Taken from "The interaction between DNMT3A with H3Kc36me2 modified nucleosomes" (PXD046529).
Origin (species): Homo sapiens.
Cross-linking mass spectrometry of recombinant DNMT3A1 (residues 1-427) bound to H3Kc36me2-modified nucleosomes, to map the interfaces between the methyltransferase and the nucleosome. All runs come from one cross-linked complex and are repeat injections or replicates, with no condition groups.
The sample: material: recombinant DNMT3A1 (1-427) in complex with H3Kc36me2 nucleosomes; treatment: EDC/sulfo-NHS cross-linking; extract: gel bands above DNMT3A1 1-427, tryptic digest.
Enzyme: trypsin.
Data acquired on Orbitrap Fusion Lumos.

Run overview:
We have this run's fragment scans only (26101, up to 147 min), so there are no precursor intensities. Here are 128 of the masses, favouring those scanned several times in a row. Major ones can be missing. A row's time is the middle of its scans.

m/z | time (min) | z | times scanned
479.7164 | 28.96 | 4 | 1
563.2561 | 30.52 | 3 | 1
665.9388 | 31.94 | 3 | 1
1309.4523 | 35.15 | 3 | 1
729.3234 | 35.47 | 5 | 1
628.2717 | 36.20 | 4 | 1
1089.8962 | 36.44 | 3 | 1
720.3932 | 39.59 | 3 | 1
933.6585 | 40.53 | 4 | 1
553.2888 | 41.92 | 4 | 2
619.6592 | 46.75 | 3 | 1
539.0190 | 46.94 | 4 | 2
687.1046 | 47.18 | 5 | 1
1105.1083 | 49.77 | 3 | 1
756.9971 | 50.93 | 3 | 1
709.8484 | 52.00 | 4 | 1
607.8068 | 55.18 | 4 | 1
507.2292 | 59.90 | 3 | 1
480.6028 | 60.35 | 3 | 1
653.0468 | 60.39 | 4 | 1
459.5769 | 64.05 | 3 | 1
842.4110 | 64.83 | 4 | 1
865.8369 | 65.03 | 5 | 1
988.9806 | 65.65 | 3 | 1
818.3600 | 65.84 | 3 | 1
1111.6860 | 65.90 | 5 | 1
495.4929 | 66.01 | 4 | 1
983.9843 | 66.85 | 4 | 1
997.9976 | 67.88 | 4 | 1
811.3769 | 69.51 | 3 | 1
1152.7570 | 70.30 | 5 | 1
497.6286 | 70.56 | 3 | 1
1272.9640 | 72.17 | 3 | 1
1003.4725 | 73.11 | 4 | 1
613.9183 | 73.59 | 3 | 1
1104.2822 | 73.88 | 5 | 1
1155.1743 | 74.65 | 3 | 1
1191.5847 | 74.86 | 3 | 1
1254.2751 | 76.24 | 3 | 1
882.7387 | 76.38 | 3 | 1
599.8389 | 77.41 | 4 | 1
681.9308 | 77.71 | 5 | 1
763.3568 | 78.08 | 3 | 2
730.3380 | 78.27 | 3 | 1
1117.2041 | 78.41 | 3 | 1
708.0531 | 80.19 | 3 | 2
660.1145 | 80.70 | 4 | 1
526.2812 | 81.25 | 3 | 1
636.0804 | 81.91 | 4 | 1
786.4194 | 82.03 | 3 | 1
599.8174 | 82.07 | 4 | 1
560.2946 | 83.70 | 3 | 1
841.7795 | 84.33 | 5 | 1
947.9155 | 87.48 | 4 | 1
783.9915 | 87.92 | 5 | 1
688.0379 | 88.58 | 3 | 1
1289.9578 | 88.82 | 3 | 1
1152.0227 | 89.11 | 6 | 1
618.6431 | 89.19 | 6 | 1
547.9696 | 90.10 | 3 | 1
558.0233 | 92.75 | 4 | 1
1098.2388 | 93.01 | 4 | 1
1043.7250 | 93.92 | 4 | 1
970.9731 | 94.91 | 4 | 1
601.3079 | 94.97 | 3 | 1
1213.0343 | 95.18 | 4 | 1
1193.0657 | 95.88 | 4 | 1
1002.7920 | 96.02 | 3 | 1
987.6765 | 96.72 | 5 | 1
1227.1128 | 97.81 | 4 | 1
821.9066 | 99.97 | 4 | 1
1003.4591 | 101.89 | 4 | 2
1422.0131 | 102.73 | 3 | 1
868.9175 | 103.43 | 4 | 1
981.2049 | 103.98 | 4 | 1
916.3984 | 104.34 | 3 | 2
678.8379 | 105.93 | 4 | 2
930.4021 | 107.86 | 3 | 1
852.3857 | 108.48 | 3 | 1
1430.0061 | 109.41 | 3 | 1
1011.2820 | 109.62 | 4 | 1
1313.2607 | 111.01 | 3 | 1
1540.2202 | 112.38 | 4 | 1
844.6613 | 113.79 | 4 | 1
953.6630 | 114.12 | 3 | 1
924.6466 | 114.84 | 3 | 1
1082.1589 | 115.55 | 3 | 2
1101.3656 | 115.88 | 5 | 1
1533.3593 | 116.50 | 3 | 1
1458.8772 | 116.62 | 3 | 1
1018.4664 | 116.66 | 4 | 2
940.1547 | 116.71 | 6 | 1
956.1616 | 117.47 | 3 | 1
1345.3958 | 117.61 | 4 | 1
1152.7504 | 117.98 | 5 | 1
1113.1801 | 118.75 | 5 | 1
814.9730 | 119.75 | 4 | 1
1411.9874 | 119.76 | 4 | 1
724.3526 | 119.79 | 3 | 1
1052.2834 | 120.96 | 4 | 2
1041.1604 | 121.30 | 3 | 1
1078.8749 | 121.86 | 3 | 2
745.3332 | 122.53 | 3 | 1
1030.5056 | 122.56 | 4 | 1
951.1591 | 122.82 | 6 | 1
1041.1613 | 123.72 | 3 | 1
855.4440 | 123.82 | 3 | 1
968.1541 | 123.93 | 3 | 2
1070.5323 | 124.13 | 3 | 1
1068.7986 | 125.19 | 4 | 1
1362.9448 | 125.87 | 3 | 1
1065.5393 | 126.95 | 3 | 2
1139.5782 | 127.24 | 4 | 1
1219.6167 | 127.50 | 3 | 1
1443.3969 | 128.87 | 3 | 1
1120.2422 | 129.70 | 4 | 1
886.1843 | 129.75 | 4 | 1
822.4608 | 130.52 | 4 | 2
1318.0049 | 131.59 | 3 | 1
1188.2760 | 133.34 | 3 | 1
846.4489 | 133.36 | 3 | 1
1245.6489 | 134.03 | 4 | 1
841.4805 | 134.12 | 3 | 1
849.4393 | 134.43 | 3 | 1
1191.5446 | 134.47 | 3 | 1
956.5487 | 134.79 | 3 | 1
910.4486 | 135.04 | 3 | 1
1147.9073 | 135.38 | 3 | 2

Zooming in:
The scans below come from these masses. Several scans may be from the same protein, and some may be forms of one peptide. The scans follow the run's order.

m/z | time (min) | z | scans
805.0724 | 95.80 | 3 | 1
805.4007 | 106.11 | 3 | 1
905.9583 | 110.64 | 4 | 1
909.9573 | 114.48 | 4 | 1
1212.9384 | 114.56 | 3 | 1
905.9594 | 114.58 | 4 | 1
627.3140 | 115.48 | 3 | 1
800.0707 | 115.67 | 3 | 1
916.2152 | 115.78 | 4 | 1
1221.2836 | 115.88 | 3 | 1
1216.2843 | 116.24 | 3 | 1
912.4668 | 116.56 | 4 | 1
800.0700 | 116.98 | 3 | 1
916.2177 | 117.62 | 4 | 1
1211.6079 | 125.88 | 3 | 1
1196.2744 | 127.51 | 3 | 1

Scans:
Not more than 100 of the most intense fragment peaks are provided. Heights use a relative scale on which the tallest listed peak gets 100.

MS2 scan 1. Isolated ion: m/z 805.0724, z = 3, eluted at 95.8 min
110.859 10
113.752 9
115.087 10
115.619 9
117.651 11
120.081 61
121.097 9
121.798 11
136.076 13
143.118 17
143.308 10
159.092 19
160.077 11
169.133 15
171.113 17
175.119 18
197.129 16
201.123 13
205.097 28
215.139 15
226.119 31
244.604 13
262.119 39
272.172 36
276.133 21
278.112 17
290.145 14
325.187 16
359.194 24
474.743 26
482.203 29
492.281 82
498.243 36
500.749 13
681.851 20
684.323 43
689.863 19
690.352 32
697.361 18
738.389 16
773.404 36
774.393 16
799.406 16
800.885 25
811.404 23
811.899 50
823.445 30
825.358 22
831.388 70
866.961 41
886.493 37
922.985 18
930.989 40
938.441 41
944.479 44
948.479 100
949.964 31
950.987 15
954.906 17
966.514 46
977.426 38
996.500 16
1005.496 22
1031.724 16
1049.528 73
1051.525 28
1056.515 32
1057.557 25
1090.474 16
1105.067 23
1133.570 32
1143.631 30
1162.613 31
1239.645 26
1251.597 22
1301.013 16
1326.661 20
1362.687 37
Candidate sequences: none found

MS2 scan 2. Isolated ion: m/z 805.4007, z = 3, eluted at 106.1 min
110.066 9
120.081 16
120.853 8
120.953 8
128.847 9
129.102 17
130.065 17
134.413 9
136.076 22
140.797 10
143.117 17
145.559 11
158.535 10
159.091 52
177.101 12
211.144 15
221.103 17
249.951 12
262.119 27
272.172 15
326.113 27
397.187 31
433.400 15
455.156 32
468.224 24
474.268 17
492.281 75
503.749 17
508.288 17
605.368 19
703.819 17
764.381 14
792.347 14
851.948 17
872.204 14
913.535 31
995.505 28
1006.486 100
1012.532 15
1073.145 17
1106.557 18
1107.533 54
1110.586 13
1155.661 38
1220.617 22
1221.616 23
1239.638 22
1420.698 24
Candidate sequences:
1. FGGYAQSGLLAEITPDK(cm)AFQDK | unlikely
Protein: Maltose/maltodextrin-binding periplasmic protein (malE, P0AEX9, Escherichia coli), if the peptide is right
Peak annotations:
- 1006.486: y(8)+
- 1107.533: y(9)+
- 995.505: y(18)++
- 262.119: b(3)+
- 1420.698: y(12)+
- 1221.616: y(10)+ M+1
- 136.076: imm. Y
- 1220.617: y(10)+
- 503.749: y(8)++
- 129.102: y(1)-H2O+
- 120.081: imm. F
- 177.101: a(2)+

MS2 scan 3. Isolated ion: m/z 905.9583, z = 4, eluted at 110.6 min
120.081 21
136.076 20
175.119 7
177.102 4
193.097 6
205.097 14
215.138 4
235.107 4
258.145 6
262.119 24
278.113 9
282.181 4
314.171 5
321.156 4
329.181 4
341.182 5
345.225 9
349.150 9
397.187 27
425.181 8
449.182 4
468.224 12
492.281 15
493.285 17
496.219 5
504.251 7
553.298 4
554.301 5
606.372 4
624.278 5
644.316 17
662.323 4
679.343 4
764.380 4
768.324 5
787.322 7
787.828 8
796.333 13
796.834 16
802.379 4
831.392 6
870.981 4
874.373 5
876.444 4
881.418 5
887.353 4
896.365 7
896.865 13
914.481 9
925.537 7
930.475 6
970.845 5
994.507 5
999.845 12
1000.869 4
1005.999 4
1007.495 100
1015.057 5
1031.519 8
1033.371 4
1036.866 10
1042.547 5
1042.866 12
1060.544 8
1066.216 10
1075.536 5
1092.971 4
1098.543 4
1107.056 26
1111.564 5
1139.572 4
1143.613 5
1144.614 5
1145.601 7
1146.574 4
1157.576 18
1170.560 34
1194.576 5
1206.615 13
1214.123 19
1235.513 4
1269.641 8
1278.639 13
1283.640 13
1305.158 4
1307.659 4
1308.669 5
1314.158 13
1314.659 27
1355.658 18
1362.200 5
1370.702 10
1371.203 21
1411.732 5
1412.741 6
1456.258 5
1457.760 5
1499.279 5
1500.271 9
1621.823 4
Candidate sequences:
1. FGGYAQSGLLAEITPDKAFQDKLYPFTW(ox)DAVR | likely
Protein: Maltose/maltodextrin-binding periplasmic protein (malE, P0AEX9, Escherichia coli), if the peptide is right
Peak annotations:
- 1007.495: y(8)+
- 1170.560: y(9)+
- 1314.659: y(22)++ M+1
- 397.187: a(4)+
- 1107.056: y(18)++
- 262.119: b(3)+
- 1371.203: y(23)++ M+1
- 120.081: imm. F
- 136.076: imm. Y
- 1214.123: y(20)++
- 1157.576: y(19)++
- 644.316: y(5)-H2O+
- 205.097: b(2)+
- 1278.639: y(21)++
- 1283.640: y(10)+
- 1314.158: y(22)++
- 468.224: a(5)+
- 999.845: y(26)+++
- 1370.702: y(23)++
- 1066.216: y(28)+++
- 345.225: y(3)+
- 278.113: internal GGY
- 349.150: internal GGYA
- 425.181: b(4)+
- 1269.641: y(21)-H2O++
- 175.119: y(1)+
- 504.251: y(8)++
- 1412.741: y(11)+ M+1
- 258.145: internal SGL
- 994.507: b(10)+
- 881.418: b(9)+
- 341.182: internal PDK
- 496.219: b(5)+
- 970.845: y(25)+++
- 1194.576: b(12)+
- 768.324: b(8)+
- 1042.547: y(27)+++
- 314.171: internal LAE
- 624.278: b(6)+
- 1362.200: y(23)-NH3++
- 1411.732: y(11)+
- 1308.669: b(13)+ M+1
- 1499.279: y(26)++
- 177.102: a(2)+
- 1307.659: b(13)+
- 1098.543: y(18)-NH3++
- 876.444: y(22)+++
- 215.138: internal IT
- 662.323: y(5)+
- 1139.572: y(30)+++
- 235.107: internal YA
- 1305.158: y(22)-H2O++

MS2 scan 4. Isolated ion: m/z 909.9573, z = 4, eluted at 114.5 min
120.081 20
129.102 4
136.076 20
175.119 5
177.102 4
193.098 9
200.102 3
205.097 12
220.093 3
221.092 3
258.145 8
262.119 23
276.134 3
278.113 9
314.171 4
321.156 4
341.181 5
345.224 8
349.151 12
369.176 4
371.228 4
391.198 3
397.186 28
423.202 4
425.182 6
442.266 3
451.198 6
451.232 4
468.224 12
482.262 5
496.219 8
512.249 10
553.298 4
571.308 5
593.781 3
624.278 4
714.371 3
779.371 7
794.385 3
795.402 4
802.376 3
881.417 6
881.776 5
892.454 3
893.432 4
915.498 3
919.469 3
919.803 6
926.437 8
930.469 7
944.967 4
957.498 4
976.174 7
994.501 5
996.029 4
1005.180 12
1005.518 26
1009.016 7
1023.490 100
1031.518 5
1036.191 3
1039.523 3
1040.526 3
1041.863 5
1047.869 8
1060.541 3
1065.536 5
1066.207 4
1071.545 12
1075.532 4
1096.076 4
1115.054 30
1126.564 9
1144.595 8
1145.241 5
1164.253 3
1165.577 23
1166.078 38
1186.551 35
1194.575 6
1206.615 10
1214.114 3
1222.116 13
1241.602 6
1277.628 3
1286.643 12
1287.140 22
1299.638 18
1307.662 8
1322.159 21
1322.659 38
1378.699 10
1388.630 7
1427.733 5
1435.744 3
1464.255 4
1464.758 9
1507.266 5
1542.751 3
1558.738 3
Candidate sequences:
1. FGGYAQSGLLAEITPDKAFQDKLYPFTW(diox)DAVR | probable
Protein: Maltose/maltodextrin-binding periplasmic protein (malE, P0AEX9, Escherichia coli)
Peak annotations:
- 1023.490: y(8)+
- 1322.659: y(22)++ M+1
- 1166.078: y(19)++ M+1
- 1186.551: y(9)+
- 1115.054: y(18)++
- 397.186: a(4)+
- 1005.518: y(26)+++ M+1
- 262.119: b(3)+
- 1165.577: y(19)++
- 1287.140: y(21)++ M+1
- 1322.159: y(22)++
- 136.076: imm. Y
- 120.081: imm. F
- 1299.638: y(10)+
- 1222.116: y(20)++
- 1286.643: y(21)++
- 468.224: a(5)+
- 349.151: internal GGYA
- 1005.180: y(26)+++
- 1071.545: y(28)+++
- 205.097: b(2)+
- 512.249: y(8)++
- 1378.699: y(23)++
- 193.098: internal GY-CO
- 278.113: internal GGY
- 496.219: b(5)+
- 926.437: y(7)+
- 345.224: y(3)+
- 1307.662: b(13)+
- 1047.869: y(27)+++
- 258.145: internal SGL
- 976.174: y(25)+++
- 1009.016: y(16)++
- 779.371: y(6)+
- 425.182: b(4)+
- 919.803: y(23)+++ M+1
- 881.417: b(9)+
- 1194.575: b(12)+
- 881.776: y(22)+++
- 175.119: y(1)+
- 1065.536: b(11)+
- 1427.733: y(11)+
- 341.181: internal PDK
- 994.501: b(10)+
- 1507.266: y(26)++
- 177.102: a(2)+
- 624.278: b(6)+
- 314.171: internal LAE
- 371.228: internal SGLL
- 944.967: y(15)++
- 919.469: y(23)+++
- 1039.523: b(20)-NH3++
- 1277.628: y(21)-H2O++
- 593.781: y(9)++
- 276.134: internal FQ
- 714.371: y(11)++
- 221.092: internal GY
- 200.102: internal AQ
- 1542.751: y(12)+

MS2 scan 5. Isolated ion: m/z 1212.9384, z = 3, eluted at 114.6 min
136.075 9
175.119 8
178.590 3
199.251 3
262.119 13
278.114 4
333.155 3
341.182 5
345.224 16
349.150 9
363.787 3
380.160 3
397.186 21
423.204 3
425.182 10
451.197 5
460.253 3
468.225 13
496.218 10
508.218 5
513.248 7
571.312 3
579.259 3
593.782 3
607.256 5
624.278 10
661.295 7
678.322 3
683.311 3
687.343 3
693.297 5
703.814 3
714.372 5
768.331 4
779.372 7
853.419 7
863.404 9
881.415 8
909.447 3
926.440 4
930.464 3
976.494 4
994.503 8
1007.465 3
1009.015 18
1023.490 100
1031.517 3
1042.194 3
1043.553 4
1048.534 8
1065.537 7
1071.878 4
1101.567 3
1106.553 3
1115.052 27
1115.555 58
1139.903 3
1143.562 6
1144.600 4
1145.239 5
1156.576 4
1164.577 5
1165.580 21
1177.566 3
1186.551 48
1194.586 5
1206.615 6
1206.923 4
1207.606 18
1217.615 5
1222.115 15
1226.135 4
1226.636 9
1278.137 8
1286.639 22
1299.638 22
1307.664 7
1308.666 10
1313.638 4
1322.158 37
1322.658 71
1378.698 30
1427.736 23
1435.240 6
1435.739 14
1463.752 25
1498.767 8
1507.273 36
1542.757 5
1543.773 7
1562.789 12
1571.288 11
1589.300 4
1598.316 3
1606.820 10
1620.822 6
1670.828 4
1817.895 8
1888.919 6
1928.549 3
The same neutral mass as scan 4, at another charge and at about the same time. Shared peaks include scan 4's y(16)++, y(18)++, y(19)++, y(20)++, y(21)++, y(22)++, y(23)++ and y(26)++.
Candidate sequences:
1. FGGYAQSGLLAEITPDKAFQDKLYPFTW(diox)DAVR | probable
Protein: Maltose/maltodextrin-binding periplasmic protein (malE, P0AEX9, Escherichia coli)
Peak annotations:
- 1023.490: y(8)+
- 1322.658: y(22)++ M+1
- 1115.555: y(18)++ M+1
- 1186.551: y(9)+
- 1322.158: y(22)++
- 1507.273: y(26)++
- 1378.698: y(23)++
- 1115.052: y(18)++
- 1463.752: y(25)++
- 1427.736: y(11)+
- 1299.638: y(10)+
- 1286.639: y(21)++
- 397.186: a(4)+
- 1165.580: y(19)++
- 1009.015: y(16)++
- 345.224: y(3)+
- 1222.115: y(20)++
- 1435.739: y(24)++ M+1
- 262.119: b(3)+
- 468.225: a(5)+
- 1562.789: y(27)-NH3++
- 1571.288: y(27)++
- 1606.820: y(28)++
- 1308.666: b(13)+ M+1
- 425.182: b(4)+
- 624.278: b(6)+
- 496.218: b(5)+
- 1226.636: b(23)++ M+1
- 136.075: imm. Y
- 863.404: b(9)-H2O+
- 349.150: internal GGYA
- 1817.895: y(14)+
- 881.415: b(9)+
- 1278.137: y(21)-NH3++
- 175.119: y(1)+
- 1498.767: y(26)-NH3++
- 994.503: b(10)+
- 1307.664: b(13)+
- 1543.773: y(12)+ M+1
- 661.295: y(5)-NH3+
- 853.419: a(9)+
- 779.372: y(6)+
- 1065.537: b(11)+
- 1435.240: y(24)++
- 1888.919: y(15)+
- 1542.757: y(12)+
- 607.256: b(6)-NH3+
- 714.372: y(11)++
- 341.182: internal PDK
- 693.297: b(7)-H2O+
- 1217.615: b(23)-NH3++
- 1194.586: b(12)+
- 926.440: y(7)+
- 278.114: internal GGY
- 1226.135: b(23)++
- 976.494: b(10)-H2O+
- 1670.828: y(13)+
- 1589.300: b(28)++
- 1313.638: y(22)-NH3++
- 768.331: b(8)+
- 1206.923: prec-H2O+++
- 1156.576: y(19)-H2O++
- 460.253: y(4)+
- 1177.566: b(12)-NH3+
- 1106.553: y(18)-NH3++
- 909.447: y(14)++
- 1598.316: y(28)-NH3++
- 678.322: y(5)+
- 687.343: internal PDKAFQ
- 593.782: y(9)++

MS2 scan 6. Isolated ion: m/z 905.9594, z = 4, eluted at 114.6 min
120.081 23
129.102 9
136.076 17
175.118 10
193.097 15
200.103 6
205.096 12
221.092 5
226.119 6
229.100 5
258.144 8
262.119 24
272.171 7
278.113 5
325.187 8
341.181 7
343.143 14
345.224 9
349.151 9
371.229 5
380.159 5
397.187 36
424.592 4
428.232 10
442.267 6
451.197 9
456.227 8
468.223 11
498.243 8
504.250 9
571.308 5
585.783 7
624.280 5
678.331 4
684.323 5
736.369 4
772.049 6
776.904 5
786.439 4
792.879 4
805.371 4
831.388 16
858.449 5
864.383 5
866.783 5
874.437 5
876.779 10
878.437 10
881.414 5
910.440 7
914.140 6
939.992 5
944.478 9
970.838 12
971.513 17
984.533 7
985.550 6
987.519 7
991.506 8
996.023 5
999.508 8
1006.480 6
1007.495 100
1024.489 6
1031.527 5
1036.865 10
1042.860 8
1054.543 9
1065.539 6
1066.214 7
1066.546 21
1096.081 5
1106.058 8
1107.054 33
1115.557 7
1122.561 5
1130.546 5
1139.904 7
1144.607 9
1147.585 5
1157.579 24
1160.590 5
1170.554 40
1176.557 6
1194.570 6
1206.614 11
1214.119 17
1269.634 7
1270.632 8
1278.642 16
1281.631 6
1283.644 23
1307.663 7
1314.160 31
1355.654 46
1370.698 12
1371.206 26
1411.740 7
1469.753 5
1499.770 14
Compared with scan 5, this peptide measures about 15.98 Da lighter. Shared peaks include scan 5's b(3)+, b(6)+, b(9)+, b(11)+, b(12)+, b(13)+, y(1)+ and y(3)+. Shifted by that mass, divided by the ion's charge: that scan's y(7)+ to 910.440, y(8)+ to 1007.495, y(9)+ to 1170.554, y(9)++ to 585.783, y(10)+ to 1283.644.
Candidate sequences:
1. FGGYAQSGLLAEITPDKAFQDKLYPFTW(ox)DAVR | likely
Protein: Maltose/maltodextrin-binding periplasmic protein (malE, P0AEX9, Escherichia coli), if the peptide is right
Peak annotations:
- 1007.495: y(8)+
- 1170.554: y(9)+
- 1107.054: y(18)++
- 1314.160: y(22)++
- 1371.206: y(23)++ M+1
- 262.119: b(3)+
- 1157.579: y(19)++
- 120.081: imm. F
- 1283.644: y(10)+
- 1066.546: y(28)+++ M+1
- 1214.119: y(20)++
- 136.076: imm. Y
- 1278.642: y(21)++
- 193.097: internal GY-CO
- 205.096: b(2)+
- 1370.698: y(23)++
- 970.838: y(25)+++
- 175.118: y(1)+
- 345.224: y(3)+
- 349.151: internal GGYA
- 504.250: y(8)++
- 451.197: internal FTW(ox)
- 258.144: internal SGL
- 910.440: y(7)+
- 341.181: internal PDK
- 1307.663: b(13)+
- 1269.634: y(21)-H2O++
- 1066.214: y(28)+++
- 585.783: y(9)++
- 1411.740: y(11)+
- 1065.539: b(11)+
- 1176.557: b(12)-H2O+
- 200.103: internal AQ
- 1194.570: b(12)+
- 772.049: y(19)+++
- 914.140: y(23)+++
- 881.414: b(9)+
- 1160.590: b(22)-H2O++
- 864.383: b(9)-NH3+
- 624.280: b(6)+
- 221.092: internal GY
- 278.113: internal GGY
- 371.229: internal SGLL

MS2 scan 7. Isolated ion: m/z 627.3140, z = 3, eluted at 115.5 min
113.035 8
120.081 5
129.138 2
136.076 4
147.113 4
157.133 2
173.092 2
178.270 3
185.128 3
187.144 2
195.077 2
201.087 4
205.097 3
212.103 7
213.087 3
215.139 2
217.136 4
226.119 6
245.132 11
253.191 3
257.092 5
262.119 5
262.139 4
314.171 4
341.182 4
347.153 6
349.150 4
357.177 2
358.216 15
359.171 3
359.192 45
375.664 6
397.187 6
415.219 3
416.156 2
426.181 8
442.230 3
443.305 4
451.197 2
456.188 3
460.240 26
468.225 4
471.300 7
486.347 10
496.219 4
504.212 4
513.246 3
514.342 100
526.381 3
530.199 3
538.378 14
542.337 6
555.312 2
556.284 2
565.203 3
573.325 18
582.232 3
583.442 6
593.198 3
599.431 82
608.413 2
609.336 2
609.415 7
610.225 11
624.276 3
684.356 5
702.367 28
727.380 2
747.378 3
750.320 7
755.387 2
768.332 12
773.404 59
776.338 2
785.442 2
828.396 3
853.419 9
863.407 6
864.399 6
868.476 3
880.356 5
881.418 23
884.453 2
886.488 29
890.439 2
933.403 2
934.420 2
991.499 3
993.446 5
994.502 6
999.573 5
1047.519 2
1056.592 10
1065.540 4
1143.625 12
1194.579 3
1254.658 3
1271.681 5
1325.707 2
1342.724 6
Relative to scan 5, this peptide measures about 1756.87 Da lighter. Recurring here: scan 5's b(3)+, b(5)+, b(6)+, b(8)+, b(9)+, b(10)+, b(11)+ and b(12)+.
Candidate sequences:
1. FGGYAQSGLLAEITPDK(ac)A | likely
Protein: Maltose/maltodextrin-binding periplasmic protein (malE, P0AEX9, Escherichia coli), if the peptide is right
Peak annotations:
- 881.418: b(9)+
- 768.332: b(8)+
- 853.419: a(9)+
- 750.320: b(8)-H2O+
- 864.399: b(9)-NH3+
- 994.502: b(10)+
- 863.407: b(9)-H2O+
- 120.081: imm. F
- 262.119: b(3)+
- 684.356: y(13)-NH3++
- 136.076: imm. Y
- 468.225: a(5)+
- 496.219: b(5)+
- 1065.540: b(11)+
- 1194.579: b(12)+
- 624.276: b(6)+
- 205.097: b(2)+
- 357.177: y(3)-H2O+
- 1047.519: b(11)-H2O+

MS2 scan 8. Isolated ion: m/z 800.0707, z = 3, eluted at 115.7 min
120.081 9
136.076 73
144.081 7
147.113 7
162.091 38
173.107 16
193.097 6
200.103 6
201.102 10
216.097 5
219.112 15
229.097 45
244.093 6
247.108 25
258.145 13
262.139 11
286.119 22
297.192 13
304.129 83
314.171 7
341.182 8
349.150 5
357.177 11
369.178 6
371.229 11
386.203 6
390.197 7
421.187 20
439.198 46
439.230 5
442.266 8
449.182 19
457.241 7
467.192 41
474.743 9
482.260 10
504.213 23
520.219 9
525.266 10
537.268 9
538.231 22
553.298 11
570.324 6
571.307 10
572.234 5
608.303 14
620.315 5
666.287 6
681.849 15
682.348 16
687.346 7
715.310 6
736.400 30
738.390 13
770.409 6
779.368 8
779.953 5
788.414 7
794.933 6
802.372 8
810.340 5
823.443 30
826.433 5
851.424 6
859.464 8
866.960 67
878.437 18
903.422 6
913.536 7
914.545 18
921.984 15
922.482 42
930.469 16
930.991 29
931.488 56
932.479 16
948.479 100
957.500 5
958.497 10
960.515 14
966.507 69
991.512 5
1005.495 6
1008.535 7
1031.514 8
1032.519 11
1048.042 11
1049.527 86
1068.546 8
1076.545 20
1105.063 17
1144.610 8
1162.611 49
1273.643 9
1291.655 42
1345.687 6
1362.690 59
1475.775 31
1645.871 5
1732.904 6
Candidate sequences:
1. (ac)-FGGYAQSGLLAEITPDKAFQDK | possible
Protein: Maltose/maltodextrin-binding periplasmic protein (malE, P0AEX9, Escherichia coli), if the peptide is right
Peak annotations:
- 948.479: y(8)+
- 1049.527: y(9)+
- 304.129: b(3)+
- 136.076: imm. Y
- 966.507: y(18)++
- 866.960: y(16)++
- 1362.690: y(12)+
- 931.488: y(17)++ M+1
- 1162.611: y(10)+
- 439.198: a(4)+
- 229.097: b(2)-H2O+
- 1291.655: y(11)+
- 467.192: b(4)+
- 162.091: a(1)+
- 1475.775: y(13)+
- 823.443: y(15)++
- 736.400: y(6)+
- 930.991: y(17)++
- 247.108: b(2)+
- 286.119: b(3)-H2O+
- 538.231: b(5)+
- 1076.545: y(20)++
- 449.182: b(4)-H2O+
- 1105.063: y(21)++
- 682.348: y(12)++ M+1
- 930.469: y(8)-H2O+
- 921.984: y(17)-H2O++
- 219.112: a(2)+
- 681.849: y(12)++
- 608.303: y(5)+
- 258.145: internal SGL
- 738.390: y(13)++
- 262.139: y(2)+
- 1048.042: y(19)++
- 371.229: internal SGLL
- 525.266: y(9)++
- 520.219: b(5)-H2O+
- 474.743: y(8)++
- 537.268: y(4)+
- 120.081: imm. F
- 1273.643: y(11)-H2O+
- 1031.514: y(9)-H2O+
- 341.182: internal PDK
- 147.113: y(1)+
- 314.171: internal LAE
- 687.346: internal PDKAFQ
- 390.197: y(3)+
- 1732.904: y(16)+
- 666.287: b(6)+
- 386.203: internal QSGL
- 851.424: y(7)+
- 244.093: internal QD
- 200.103: internal AQ
- 794.933: y(14)++
- 1645.871: y(15)+
- 957.500: y(18)-H2O++
- 349.150: internal GGYA
- 216.097: internal QS
- 810.340: b(8)+

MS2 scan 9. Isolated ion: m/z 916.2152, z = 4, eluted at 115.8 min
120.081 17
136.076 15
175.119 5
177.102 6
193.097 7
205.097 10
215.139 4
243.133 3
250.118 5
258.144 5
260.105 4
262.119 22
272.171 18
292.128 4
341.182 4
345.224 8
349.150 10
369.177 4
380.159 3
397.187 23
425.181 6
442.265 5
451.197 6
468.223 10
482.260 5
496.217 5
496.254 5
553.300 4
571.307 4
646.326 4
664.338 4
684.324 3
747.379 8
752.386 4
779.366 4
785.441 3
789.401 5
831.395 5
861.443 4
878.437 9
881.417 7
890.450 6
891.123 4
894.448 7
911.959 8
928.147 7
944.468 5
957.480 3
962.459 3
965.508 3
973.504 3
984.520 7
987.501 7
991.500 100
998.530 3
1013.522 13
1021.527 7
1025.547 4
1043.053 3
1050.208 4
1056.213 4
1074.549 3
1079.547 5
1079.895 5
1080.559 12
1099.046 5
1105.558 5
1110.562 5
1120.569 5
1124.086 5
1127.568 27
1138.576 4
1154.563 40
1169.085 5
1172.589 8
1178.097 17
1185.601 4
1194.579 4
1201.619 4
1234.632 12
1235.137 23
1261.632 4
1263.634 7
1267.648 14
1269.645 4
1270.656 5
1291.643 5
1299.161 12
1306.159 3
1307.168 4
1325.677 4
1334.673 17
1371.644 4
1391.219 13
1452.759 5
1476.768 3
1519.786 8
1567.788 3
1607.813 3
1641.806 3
Against scan 4, this peptide measures about 25.03 Da heavier. Recurring here: that scan's b(2)+, b(3)+, b(4)+, b(5)+, b(9)+, b(12)+, y(1)+ and y(3)+. Shifted by that mass, divided by the ion's charge: scan 4's y(11)+ to 1452.759, y(12)+ to 1567.788, y(15)++ to 957.480, y(16)++ to 1021.527, y(18)++ to 1127.568.
Candidate sequences:
1. FGGYAQSGLLAEITPDKAFQDK(cam)LYPFTWDAVR | probable
Protein: Maltose/maltodextrin-binding periplasmic protein (malE, P0AEX9, Escherichia coli)
Peak annotations:
- 991.500: y(8)+
- 1154.563: y(9)+
- 1127.568: y(18)++
- 1235.137: y(20)++ M+1
- 397.187: a(4)+
- 262.119: b(3)+
- 1334.673: y(22)++
- 1178.097: y(19)++
- 120.081: imm. F
- 136.076: imm. Y
- 1267.648: y(10)+
- 1391.219: y(23)++
- 1013.522: y(26)+++
- 1299.161: y(21)++
- 1234.632: y(20)++
- 349.150: internal GGYA
- 468.223: a(5)+
- 205.097: b(2)+
- 747.379: y(6)+
- 911.959: prec-NH3++++
- 345.224: y(3)+
- 1519.786: y(26)++
- 1021.527: y(16)++
- 984.520: y(25)+++
- 881.417: b(9)+
- 894.448: y(7)+
- 425.181: b(4)+
- 177.102: a(2)+
- 496.217: b(5)+
- 258.144: internal SGL
- 1452.759: y(11)+
- 1169.085: y(19)-H2O++
- 175.119: y(1)+
- 1079.895: y(28)+++
- 496.254: y(8)++
- 1194.579: b(12)+
- 341.182: internal PDK
- 215.139: internal IT
- 1325.677: y(22)-H2O++
- 1056.213: y(27)+++
- 646.326: y(5)+
- 891.123: b(24)+++
- 292.128: internal GYA
- 965.508: y(24)+++
- 957.480: y(15)++
- 1567.788: y(12)+
- 243.133: internal EI

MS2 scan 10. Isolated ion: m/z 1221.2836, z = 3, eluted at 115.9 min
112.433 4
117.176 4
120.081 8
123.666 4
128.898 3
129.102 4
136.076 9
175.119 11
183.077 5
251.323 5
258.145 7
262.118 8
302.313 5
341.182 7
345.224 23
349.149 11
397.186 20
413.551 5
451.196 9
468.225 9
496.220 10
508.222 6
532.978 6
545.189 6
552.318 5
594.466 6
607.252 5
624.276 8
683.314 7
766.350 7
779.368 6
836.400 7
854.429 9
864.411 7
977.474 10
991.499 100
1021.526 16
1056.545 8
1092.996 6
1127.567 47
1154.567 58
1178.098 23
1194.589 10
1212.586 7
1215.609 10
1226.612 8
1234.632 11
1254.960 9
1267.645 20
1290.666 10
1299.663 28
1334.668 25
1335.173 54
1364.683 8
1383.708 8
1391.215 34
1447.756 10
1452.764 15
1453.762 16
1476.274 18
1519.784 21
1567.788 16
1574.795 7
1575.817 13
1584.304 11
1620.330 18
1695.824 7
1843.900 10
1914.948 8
The same neutral mass as scan 9, in a different charge state and at about the same time. Shared peaks include scan 9's y(12)+, y(16)++, y(18)++, y(19)++, y(20)++, y(22)++, y(23)++ and y(26)++.
Candidate sequences:
1. FGGYAQSGLLAEITPDKAFQDK(cam)LYPFTWDAVR | probable
Protein: Maltose/maltodextrin-binding periplasmic protein (malE, P0AEX9, Escherichia coli)
Peak annotations:
- 991.499: y(8)+
- 1154.567: y(9)+
- 1335.173: y(22)++ M+1
- 1127.567: y(18)++
- 1391.215: y(23)++
- 1334.668: y(22)++
- 345.224: y(3)+
- 1178.098: y(19)++
- 1519.784: y(26)++
- 1267.645: y(10)+
- 1476.274: y(25)++
- 1021.526: y(16)++
- 1453.762: y(11)+ M+1
- 1567.788: y(12)+
- 1452.764: y(11)+
- 349.149: internal GGYA
- 1234.632: y(20)++
- 175.119: y(1)+
- 496.220: b(5)+
- 1447.756: y(24)++
- 1215.609: prec-NH3+++
- 977.474: b(10)-NH3+
- 136.076: imm. Y
- 468.225: a(5)+
- 120.081: imm. F
- 262.118: b(3)+
- 624.276: b(6)+
- 341.182: internal PDK
- 1574.795: y(27)-H2O++
- 258.145: internal SGL
- 607.252: b(6)-NH3+

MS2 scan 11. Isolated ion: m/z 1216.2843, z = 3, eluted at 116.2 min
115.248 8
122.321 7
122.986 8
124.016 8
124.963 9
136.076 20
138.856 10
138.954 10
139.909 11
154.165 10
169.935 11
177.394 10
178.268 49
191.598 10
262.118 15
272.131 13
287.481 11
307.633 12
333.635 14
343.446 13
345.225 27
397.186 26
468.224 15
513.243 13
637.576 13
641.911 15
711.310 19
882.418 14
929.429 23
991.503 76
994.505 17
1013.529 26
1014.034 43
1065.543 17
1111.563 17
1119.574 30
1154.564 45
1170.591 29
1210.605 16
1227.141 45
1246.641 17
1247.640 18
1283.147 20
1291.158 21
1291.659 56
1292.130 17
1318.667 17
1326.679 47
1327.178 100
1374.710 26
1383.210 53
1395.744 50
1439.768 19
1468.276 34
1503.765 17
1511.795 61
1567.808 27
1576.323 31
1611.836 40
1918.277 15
Candidate sequences: not identified

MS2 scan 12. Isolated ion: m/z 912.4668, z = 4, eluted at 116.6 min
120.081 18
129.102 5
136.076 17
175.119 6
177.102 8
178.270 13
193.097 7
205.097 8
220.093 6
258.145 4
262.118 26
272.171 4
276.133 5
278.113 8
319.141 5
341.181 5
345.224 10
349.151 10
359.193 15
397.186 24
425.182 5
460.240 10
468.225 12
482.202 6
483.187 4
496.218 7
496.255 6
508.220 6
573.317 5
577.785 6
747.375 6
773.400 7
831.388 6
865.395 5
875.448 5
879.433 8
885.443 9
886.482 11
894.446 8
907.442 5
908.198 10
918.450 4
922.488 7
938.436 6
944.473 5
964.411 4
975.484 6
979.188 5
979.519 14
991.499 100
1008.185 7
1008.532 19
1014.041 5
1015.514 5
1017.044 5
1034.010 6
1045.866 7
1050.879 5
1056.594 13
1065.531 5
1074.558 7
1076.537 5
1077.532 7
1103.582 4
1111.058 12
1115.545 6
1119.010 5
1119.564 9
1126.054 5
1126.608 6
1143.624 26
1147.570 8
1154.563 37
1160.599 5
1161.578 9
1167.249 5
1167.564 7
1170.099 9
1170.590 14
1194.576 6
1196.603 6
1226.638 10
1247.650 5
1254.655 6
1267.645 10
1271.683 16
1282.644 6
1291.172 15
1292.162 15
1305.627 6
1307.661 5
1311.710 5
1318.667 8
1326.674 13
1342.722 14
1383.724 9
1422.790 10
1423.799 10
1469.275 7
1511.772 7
Candidate sequences:
1. FGGYAQSGLLAEITPDKAFQDK(me3)LYPFTWDAVR | possible
2. FGGYAQSGLLAEITPDK(me3)AFQDKLYPFTWDAVR | possible
Protein: Maltose/maltodextrin-binding periplasmic protein (malE, P0AEX9, Escherichia coli)
Peak annotations, assuming the first:
- 991.499: y(8)+
- 1154.563: y(9)+
- 262.118: b(3)+
- 397.186: a(4)+
- 1008.532: y(26)+++
- 120.081: imm. F
- 136.076: imm. Y
- 1170.590: y(19)++
- 979.519: y(25)+++
- 468.225: a(5)+
- 345.224: y(3)+
- 1267.645: y(10)+
- 349.151: internal GGYA
- 1383.724: y(23)++
- 177.102: a(2)+
- 1318.667: y(22)-NH3++
- 205.097: b(2)+
- 894.446: y(7)+
- 278.113: internal GGY
- 496.218: b(5)+
- 496.255: y(8)++
- 175.119: y(1)+
- 747.375: y(6)+
- 975.484: b(19)-NH3++
- 577.785: y(9)++
- 1194.576: b(12)+
- 1065.531: b(11)+
- 425.182: b(4)+
- 341.181: internal PDK
- 276.133: internal FQ
- 1014.041: y(16)++
- 1307.661: b(13)+
- 258.145: internal SGL

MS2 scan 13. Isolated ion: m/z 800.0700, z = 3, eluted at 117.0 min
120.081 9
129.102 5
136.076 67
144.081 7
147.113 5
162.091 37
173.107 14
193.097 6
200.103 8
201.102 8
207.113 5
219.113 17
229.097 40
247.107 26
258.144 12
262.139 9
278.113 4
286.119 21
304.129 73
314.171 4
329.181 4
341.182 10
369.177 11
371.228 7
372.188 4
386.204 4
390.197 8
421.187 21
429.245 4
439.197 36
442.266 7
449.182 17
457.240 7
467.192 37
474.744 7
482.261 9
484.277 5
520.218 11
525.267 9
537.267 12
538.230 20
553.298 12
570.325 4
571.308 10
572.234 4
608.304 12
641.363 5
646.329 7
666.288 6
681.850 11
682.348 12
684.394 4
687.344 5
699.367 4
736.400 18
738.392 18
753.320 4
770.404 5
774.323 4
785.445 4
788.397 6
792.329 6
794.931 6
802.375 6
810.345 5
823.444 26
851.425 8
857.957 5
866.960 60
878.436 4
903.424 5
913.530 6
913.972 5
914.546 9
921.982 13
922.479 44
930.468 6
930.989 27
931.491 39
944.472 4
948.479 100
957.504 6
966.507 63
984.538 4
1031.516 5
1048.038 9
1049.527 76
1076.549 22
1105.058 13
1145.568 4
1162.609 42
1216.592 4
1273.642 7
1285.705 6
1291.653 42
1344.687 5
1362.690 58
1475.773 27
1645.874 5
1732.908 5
Candidate sequences:
1. (ac)-FGGYAQSGLLAEITPDKAFQDK | likely
Protein: Maltose/maltodextrin-binding periplasmic protein (malE, P0AEX9, Escherichia coli), if the peptide is right
Peak annotations:
- 948.479: y(8)+
- 1049.527: y(9)+
- 304.129: b(3)+
- 136.076: imm. Y
- 966.507: y(18)++
- 866.960: y(16)++
- 1362.690: y(12)+
- 1291.653: y(11)+
- 1162.609: y(10)+
- 229.097: b(2)-H2O+
- 931.491: y(17)++ M+1
- 467.192: b(4)+
- 162.091: a(1)+
- 439.197: a(4)+
- 930.989: y(17)++
- 1475.773: y(13)+
- 823.444: y(15)++
- 247.107: b(2)+
- 1076.549: y(20)++
- 286.119: b(3)-H2O+
- 538.230: b(5)+
- 738.392: y(13)++
- 736.400: y(6)+
- 449.182: b(4)-H2O+
- 219.113: a(2)+
- 1105.058: y(21)++
- 921.982: y(17)-H2O++
- 537.267: y(4)+
- 682.348: y(12)++ M+1
- 258.144: internal SGL
- 608.304: y(5)+
- 520.218: b(5)-H2O+
- 681.850: y(12)++
- 341.182: internal PDK
- 525.267: y(9)++
- 262.139: y(2)+
- 120.081: imm. F
- 1048.038: y(19)++
- 851.425: y(7)+
- 390.197: y(3)+
- 200.103: internal AQ
- 1273.642: y(11)-H2O+
- 646.329: y(11)++
- 371.228: internal SGLL
- 474.744: y(8)++
- 792.329: b(8)-H2O+
- 930.468: y(8)-H2O+
- 794.931: y(14)++
- 666.288: b(6)+
- 957.504: y(18)-H2O++
- 687.344: internal PDKAFQ
- 1031.516: y(9)-H2O+
- 1344.687: y(12)-H2O+
- 1645.874: y(15)+
- 857.957: y(16)-H2O++
- 129.102: y(1)-H2O+
- 147.113: y(1)+
- 810.345: b(8)+
- 1732.908: y(16)+
- 278.113: internal GGY
- 386.204: internal QSGL
- 314.171: internal LAE
- 753.320: b(7)+
- 372.188: y(3)-H2O+

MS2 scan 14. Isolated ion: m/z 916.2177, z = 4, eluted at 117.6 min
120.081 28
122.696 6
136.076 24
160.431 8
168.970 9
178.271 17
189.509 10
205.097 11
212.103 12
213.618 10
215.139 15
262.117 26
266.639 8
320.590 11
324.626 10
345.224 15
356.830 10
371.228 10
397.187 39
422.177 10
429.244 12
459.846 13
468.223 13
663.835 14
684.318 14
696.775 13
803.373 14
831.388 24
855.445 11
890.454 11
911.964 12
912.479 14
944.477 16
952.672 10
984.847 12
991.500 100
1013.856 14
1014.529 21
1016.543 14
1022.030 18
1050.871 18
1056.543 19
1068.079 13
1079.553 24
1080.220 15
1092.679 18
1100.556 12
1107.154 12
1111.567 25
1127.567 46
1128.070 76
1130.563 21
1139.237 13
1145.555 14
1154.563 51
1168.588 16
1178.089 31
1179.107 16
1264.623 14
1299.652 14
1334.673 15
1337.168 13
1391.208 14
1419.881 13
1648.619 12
Candidate sequences:
1. FGGYAQSGLLAEITPDKAFQDK(cam)LYPFTWDAVR | unlikely
2. FGGYAQSGLLAEITPDK(cam)AFQDKLYPFTWDAVR | unlikely
3. FGGYAQSGLLAEITPDKAFQD(cam)KLYPFTWDAVR | unlikely
Protein: Maltose/maltodextrin-binding periplasmic protein (malE, P0AEX9, Escherichia coli), if the peptide is right
Peak annotations, assuming the first:
- 991.500: y(8)+
- 1128.070: y(18)++ M+1
- 1154.563: y(9)+
- 1127.567: y(18)++
- 1178.089: y(19)++
- 120.081: imm. F
- 262.117: b(3)+
- 136.076: imm. Y
- 345.224: y(3)+
- 1334.673: y(22)++
- 1391.208: y(23)++
- 911.964: prec-NH3++++
- 205.097: b(2)+
- 371.228: internal SGLL

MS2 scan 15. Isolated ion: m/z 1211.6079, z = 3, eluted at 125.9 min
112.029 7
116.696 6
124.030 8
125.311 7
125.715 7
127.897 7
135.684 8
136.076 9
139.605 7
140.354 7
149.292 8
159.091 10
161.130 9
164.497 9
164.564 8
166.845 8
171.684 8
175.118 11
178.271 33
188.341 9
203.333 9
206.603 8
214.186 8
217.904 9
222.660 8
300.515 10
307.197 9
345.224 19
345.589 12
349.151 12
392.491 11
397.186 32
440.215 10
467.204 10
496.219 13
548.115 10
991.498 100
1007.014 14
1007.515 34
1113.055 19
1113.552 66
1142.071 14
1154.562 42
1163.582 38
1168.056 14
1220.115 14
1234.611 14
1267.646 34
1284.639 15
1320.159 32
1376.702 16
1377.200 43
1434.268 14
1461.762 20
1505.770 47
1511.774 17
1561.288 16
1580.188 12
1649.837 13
Candidate sequences:
1. FGGYAQSGLLAEITPDK(fo)AFQDKLYPFTWDAVR | unlikely
2. FGGYAQSGLLAEITPDKAFQDK(fo)LYPFTWDAVR | unlikely
Protein: Maltose/maltodextrin-binding periplasmic protein (malE, P0AEX9, Escherichia coli), if the peptide is right
Peak annotations, assuming the first:
- 991.498: y(8)+
- 1505.770: b(15)+
- 1377.200: y(23)++ M+1
- 1154.562: y(9)+
- 1163.582: y(19)++
- 1267.646: y(10)+
- 1320.159: y(22)++
- 1461.762: y(25)++
- 1113.055: y(18)++
- 345.224: y(3)+
- 1376.702: y(23)++
- 1284.639: y(21)++
- 1007.014: y(16)++
- 1220.115: y(20)++
- 496.219: b(5)+
- 349.151: internal GGYA
- 175.118: y(1)+
- 159.091: imm. W
- 440.215: internal PDK(fo)A
- 136.076: imm. Y

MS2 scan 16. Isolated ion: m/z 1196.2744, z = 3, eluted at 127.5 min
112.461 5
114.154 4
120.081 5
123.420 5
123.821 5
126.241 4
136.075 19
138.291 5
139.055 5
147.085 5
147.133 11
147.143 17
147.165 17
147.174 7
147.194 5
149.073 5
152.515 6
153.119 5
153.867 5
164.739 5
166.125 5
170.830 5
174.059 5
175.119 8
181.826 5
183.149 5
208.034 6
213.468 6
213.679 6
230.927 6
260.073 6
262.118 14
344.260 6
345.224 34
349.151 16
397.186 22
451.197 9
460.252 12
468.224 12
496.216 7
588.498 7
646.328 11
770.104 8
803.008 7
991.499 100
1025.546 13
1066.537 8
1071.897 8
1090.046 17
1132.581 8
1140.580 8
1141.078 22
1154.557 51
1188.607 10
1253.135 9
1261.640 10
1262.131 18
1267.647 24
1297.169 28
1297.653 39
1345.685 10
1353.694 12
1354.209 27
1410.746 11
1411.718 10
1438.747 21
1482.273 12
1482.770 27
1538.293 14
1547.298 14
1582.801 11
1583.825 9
Candidate sequences:
1. FGGYAQSGLLAEITPD(-h2o)KAFQDKLYPFTWDAVR | possible
2. FGGYAQSGLLAEITPDKAFQD(-h2o)KLYPFTWDAVR | possible
Protein: Maltose/maltodextrin-binding periplasmic protein (malE, P0AEX9, Escherichia coli)
Peak annotations, assuming the first:
- 991.499: y(8)+
- 1154.557: y(9)+
- 345.224: y(3)+
- 1297.169: y(22)++
- 1482.770: y(26)++ M+1
- 1267.647: y(10)+
- 1438.747: y(25)++
- 136.075: imm. Y
- 1262.131: y(21)++ M+1
- 1090.046: y(18)++
- 349.151: internal GGYA
- 262.118: b(3)+
- 468.224: a(5)+
- 1353.694: y(23)++
- 460.252: y(4)+
- 1482.273: y(26)++
- 646.328: y(5)+
- 1261.640: y(21)++
- 1188.607: y(20)-NH3++
- 1411.718: b(26)-H2O++
- 1253.135: y(21)-NH3++
- 175.119: y(1)+
- 1140.580: y(19)++
- 496.216: b(5)+
- 120.081: imm. F

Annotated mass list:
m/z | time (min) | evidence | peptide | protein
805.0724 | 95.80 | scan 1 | unlabelled | -
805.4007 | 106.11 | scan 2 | FGGYAQSGLLAEITPDK(cm)AFQDK (only a guess) | malE, if the peptide is right
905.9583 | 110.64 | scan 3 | FGGYAQSGLLAEITPDKAFQDKLYPFTW(ox)DAVR (uncertain) | malE, if the peptide is right
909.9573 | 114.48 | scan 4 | FGGYAQSGLLAEITPDKAFQDKLYPFTW(diox)DAVR | malE
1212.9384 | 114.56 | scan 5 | FGGYAQSGLLAEITPDKAFQDKLYPFTW(diox)DAVR | malE
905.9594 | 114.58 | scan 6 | FGGYAQSGLLAEITPDKAFQDKLYPFTW(ox)DAVR (uncertain) | malE, if the peptide is right
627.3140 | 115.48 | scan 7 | FGGYAQSGLLAEITPDK(ac)A (uncertain) | malE, if the peptide is right
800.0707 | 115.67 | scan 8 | (ac)-FGGYAQSGLLAEITPDKAFQDK (uncertain) | malE, if the peptide is right
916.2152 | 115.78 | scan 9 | FGGYAQSGLLAEITPDKAFQDK(cam)LYPFTWDAVR | malE
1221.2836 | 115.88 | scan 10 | FGGYAQSGLLAEITPDKAFQDK(cam)LYPFTWDAVR | malE
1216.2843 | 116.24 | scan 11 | unlabelled | -
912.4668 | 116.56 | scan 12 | FGGYAQSGLLAEITPDKAFQDK(me3)LYPFTWDAVR (site uncertain) | malE
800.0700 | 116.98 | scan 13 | (ac)-FGGYAQSGLLAEITPDKAFQDK (uncertain) | malE, if the peptide is right
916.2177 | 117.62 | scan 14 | FGGYAQSGLLAEITPDKAFQDK(cam)LYPFTWDAVR (only a guess) | malE, if the peptide is right
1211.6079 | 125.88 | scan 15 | FGGYAQSGLLAEITPDK(fo)AFQDKLYPFTWDAVR (only a guess) | malE, if the peptide is right
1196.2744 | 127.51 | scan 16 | FGGYAQSGLLAEITPD(-h2o)KAFQDKLYPFTWDAVR (site uncertain) | malE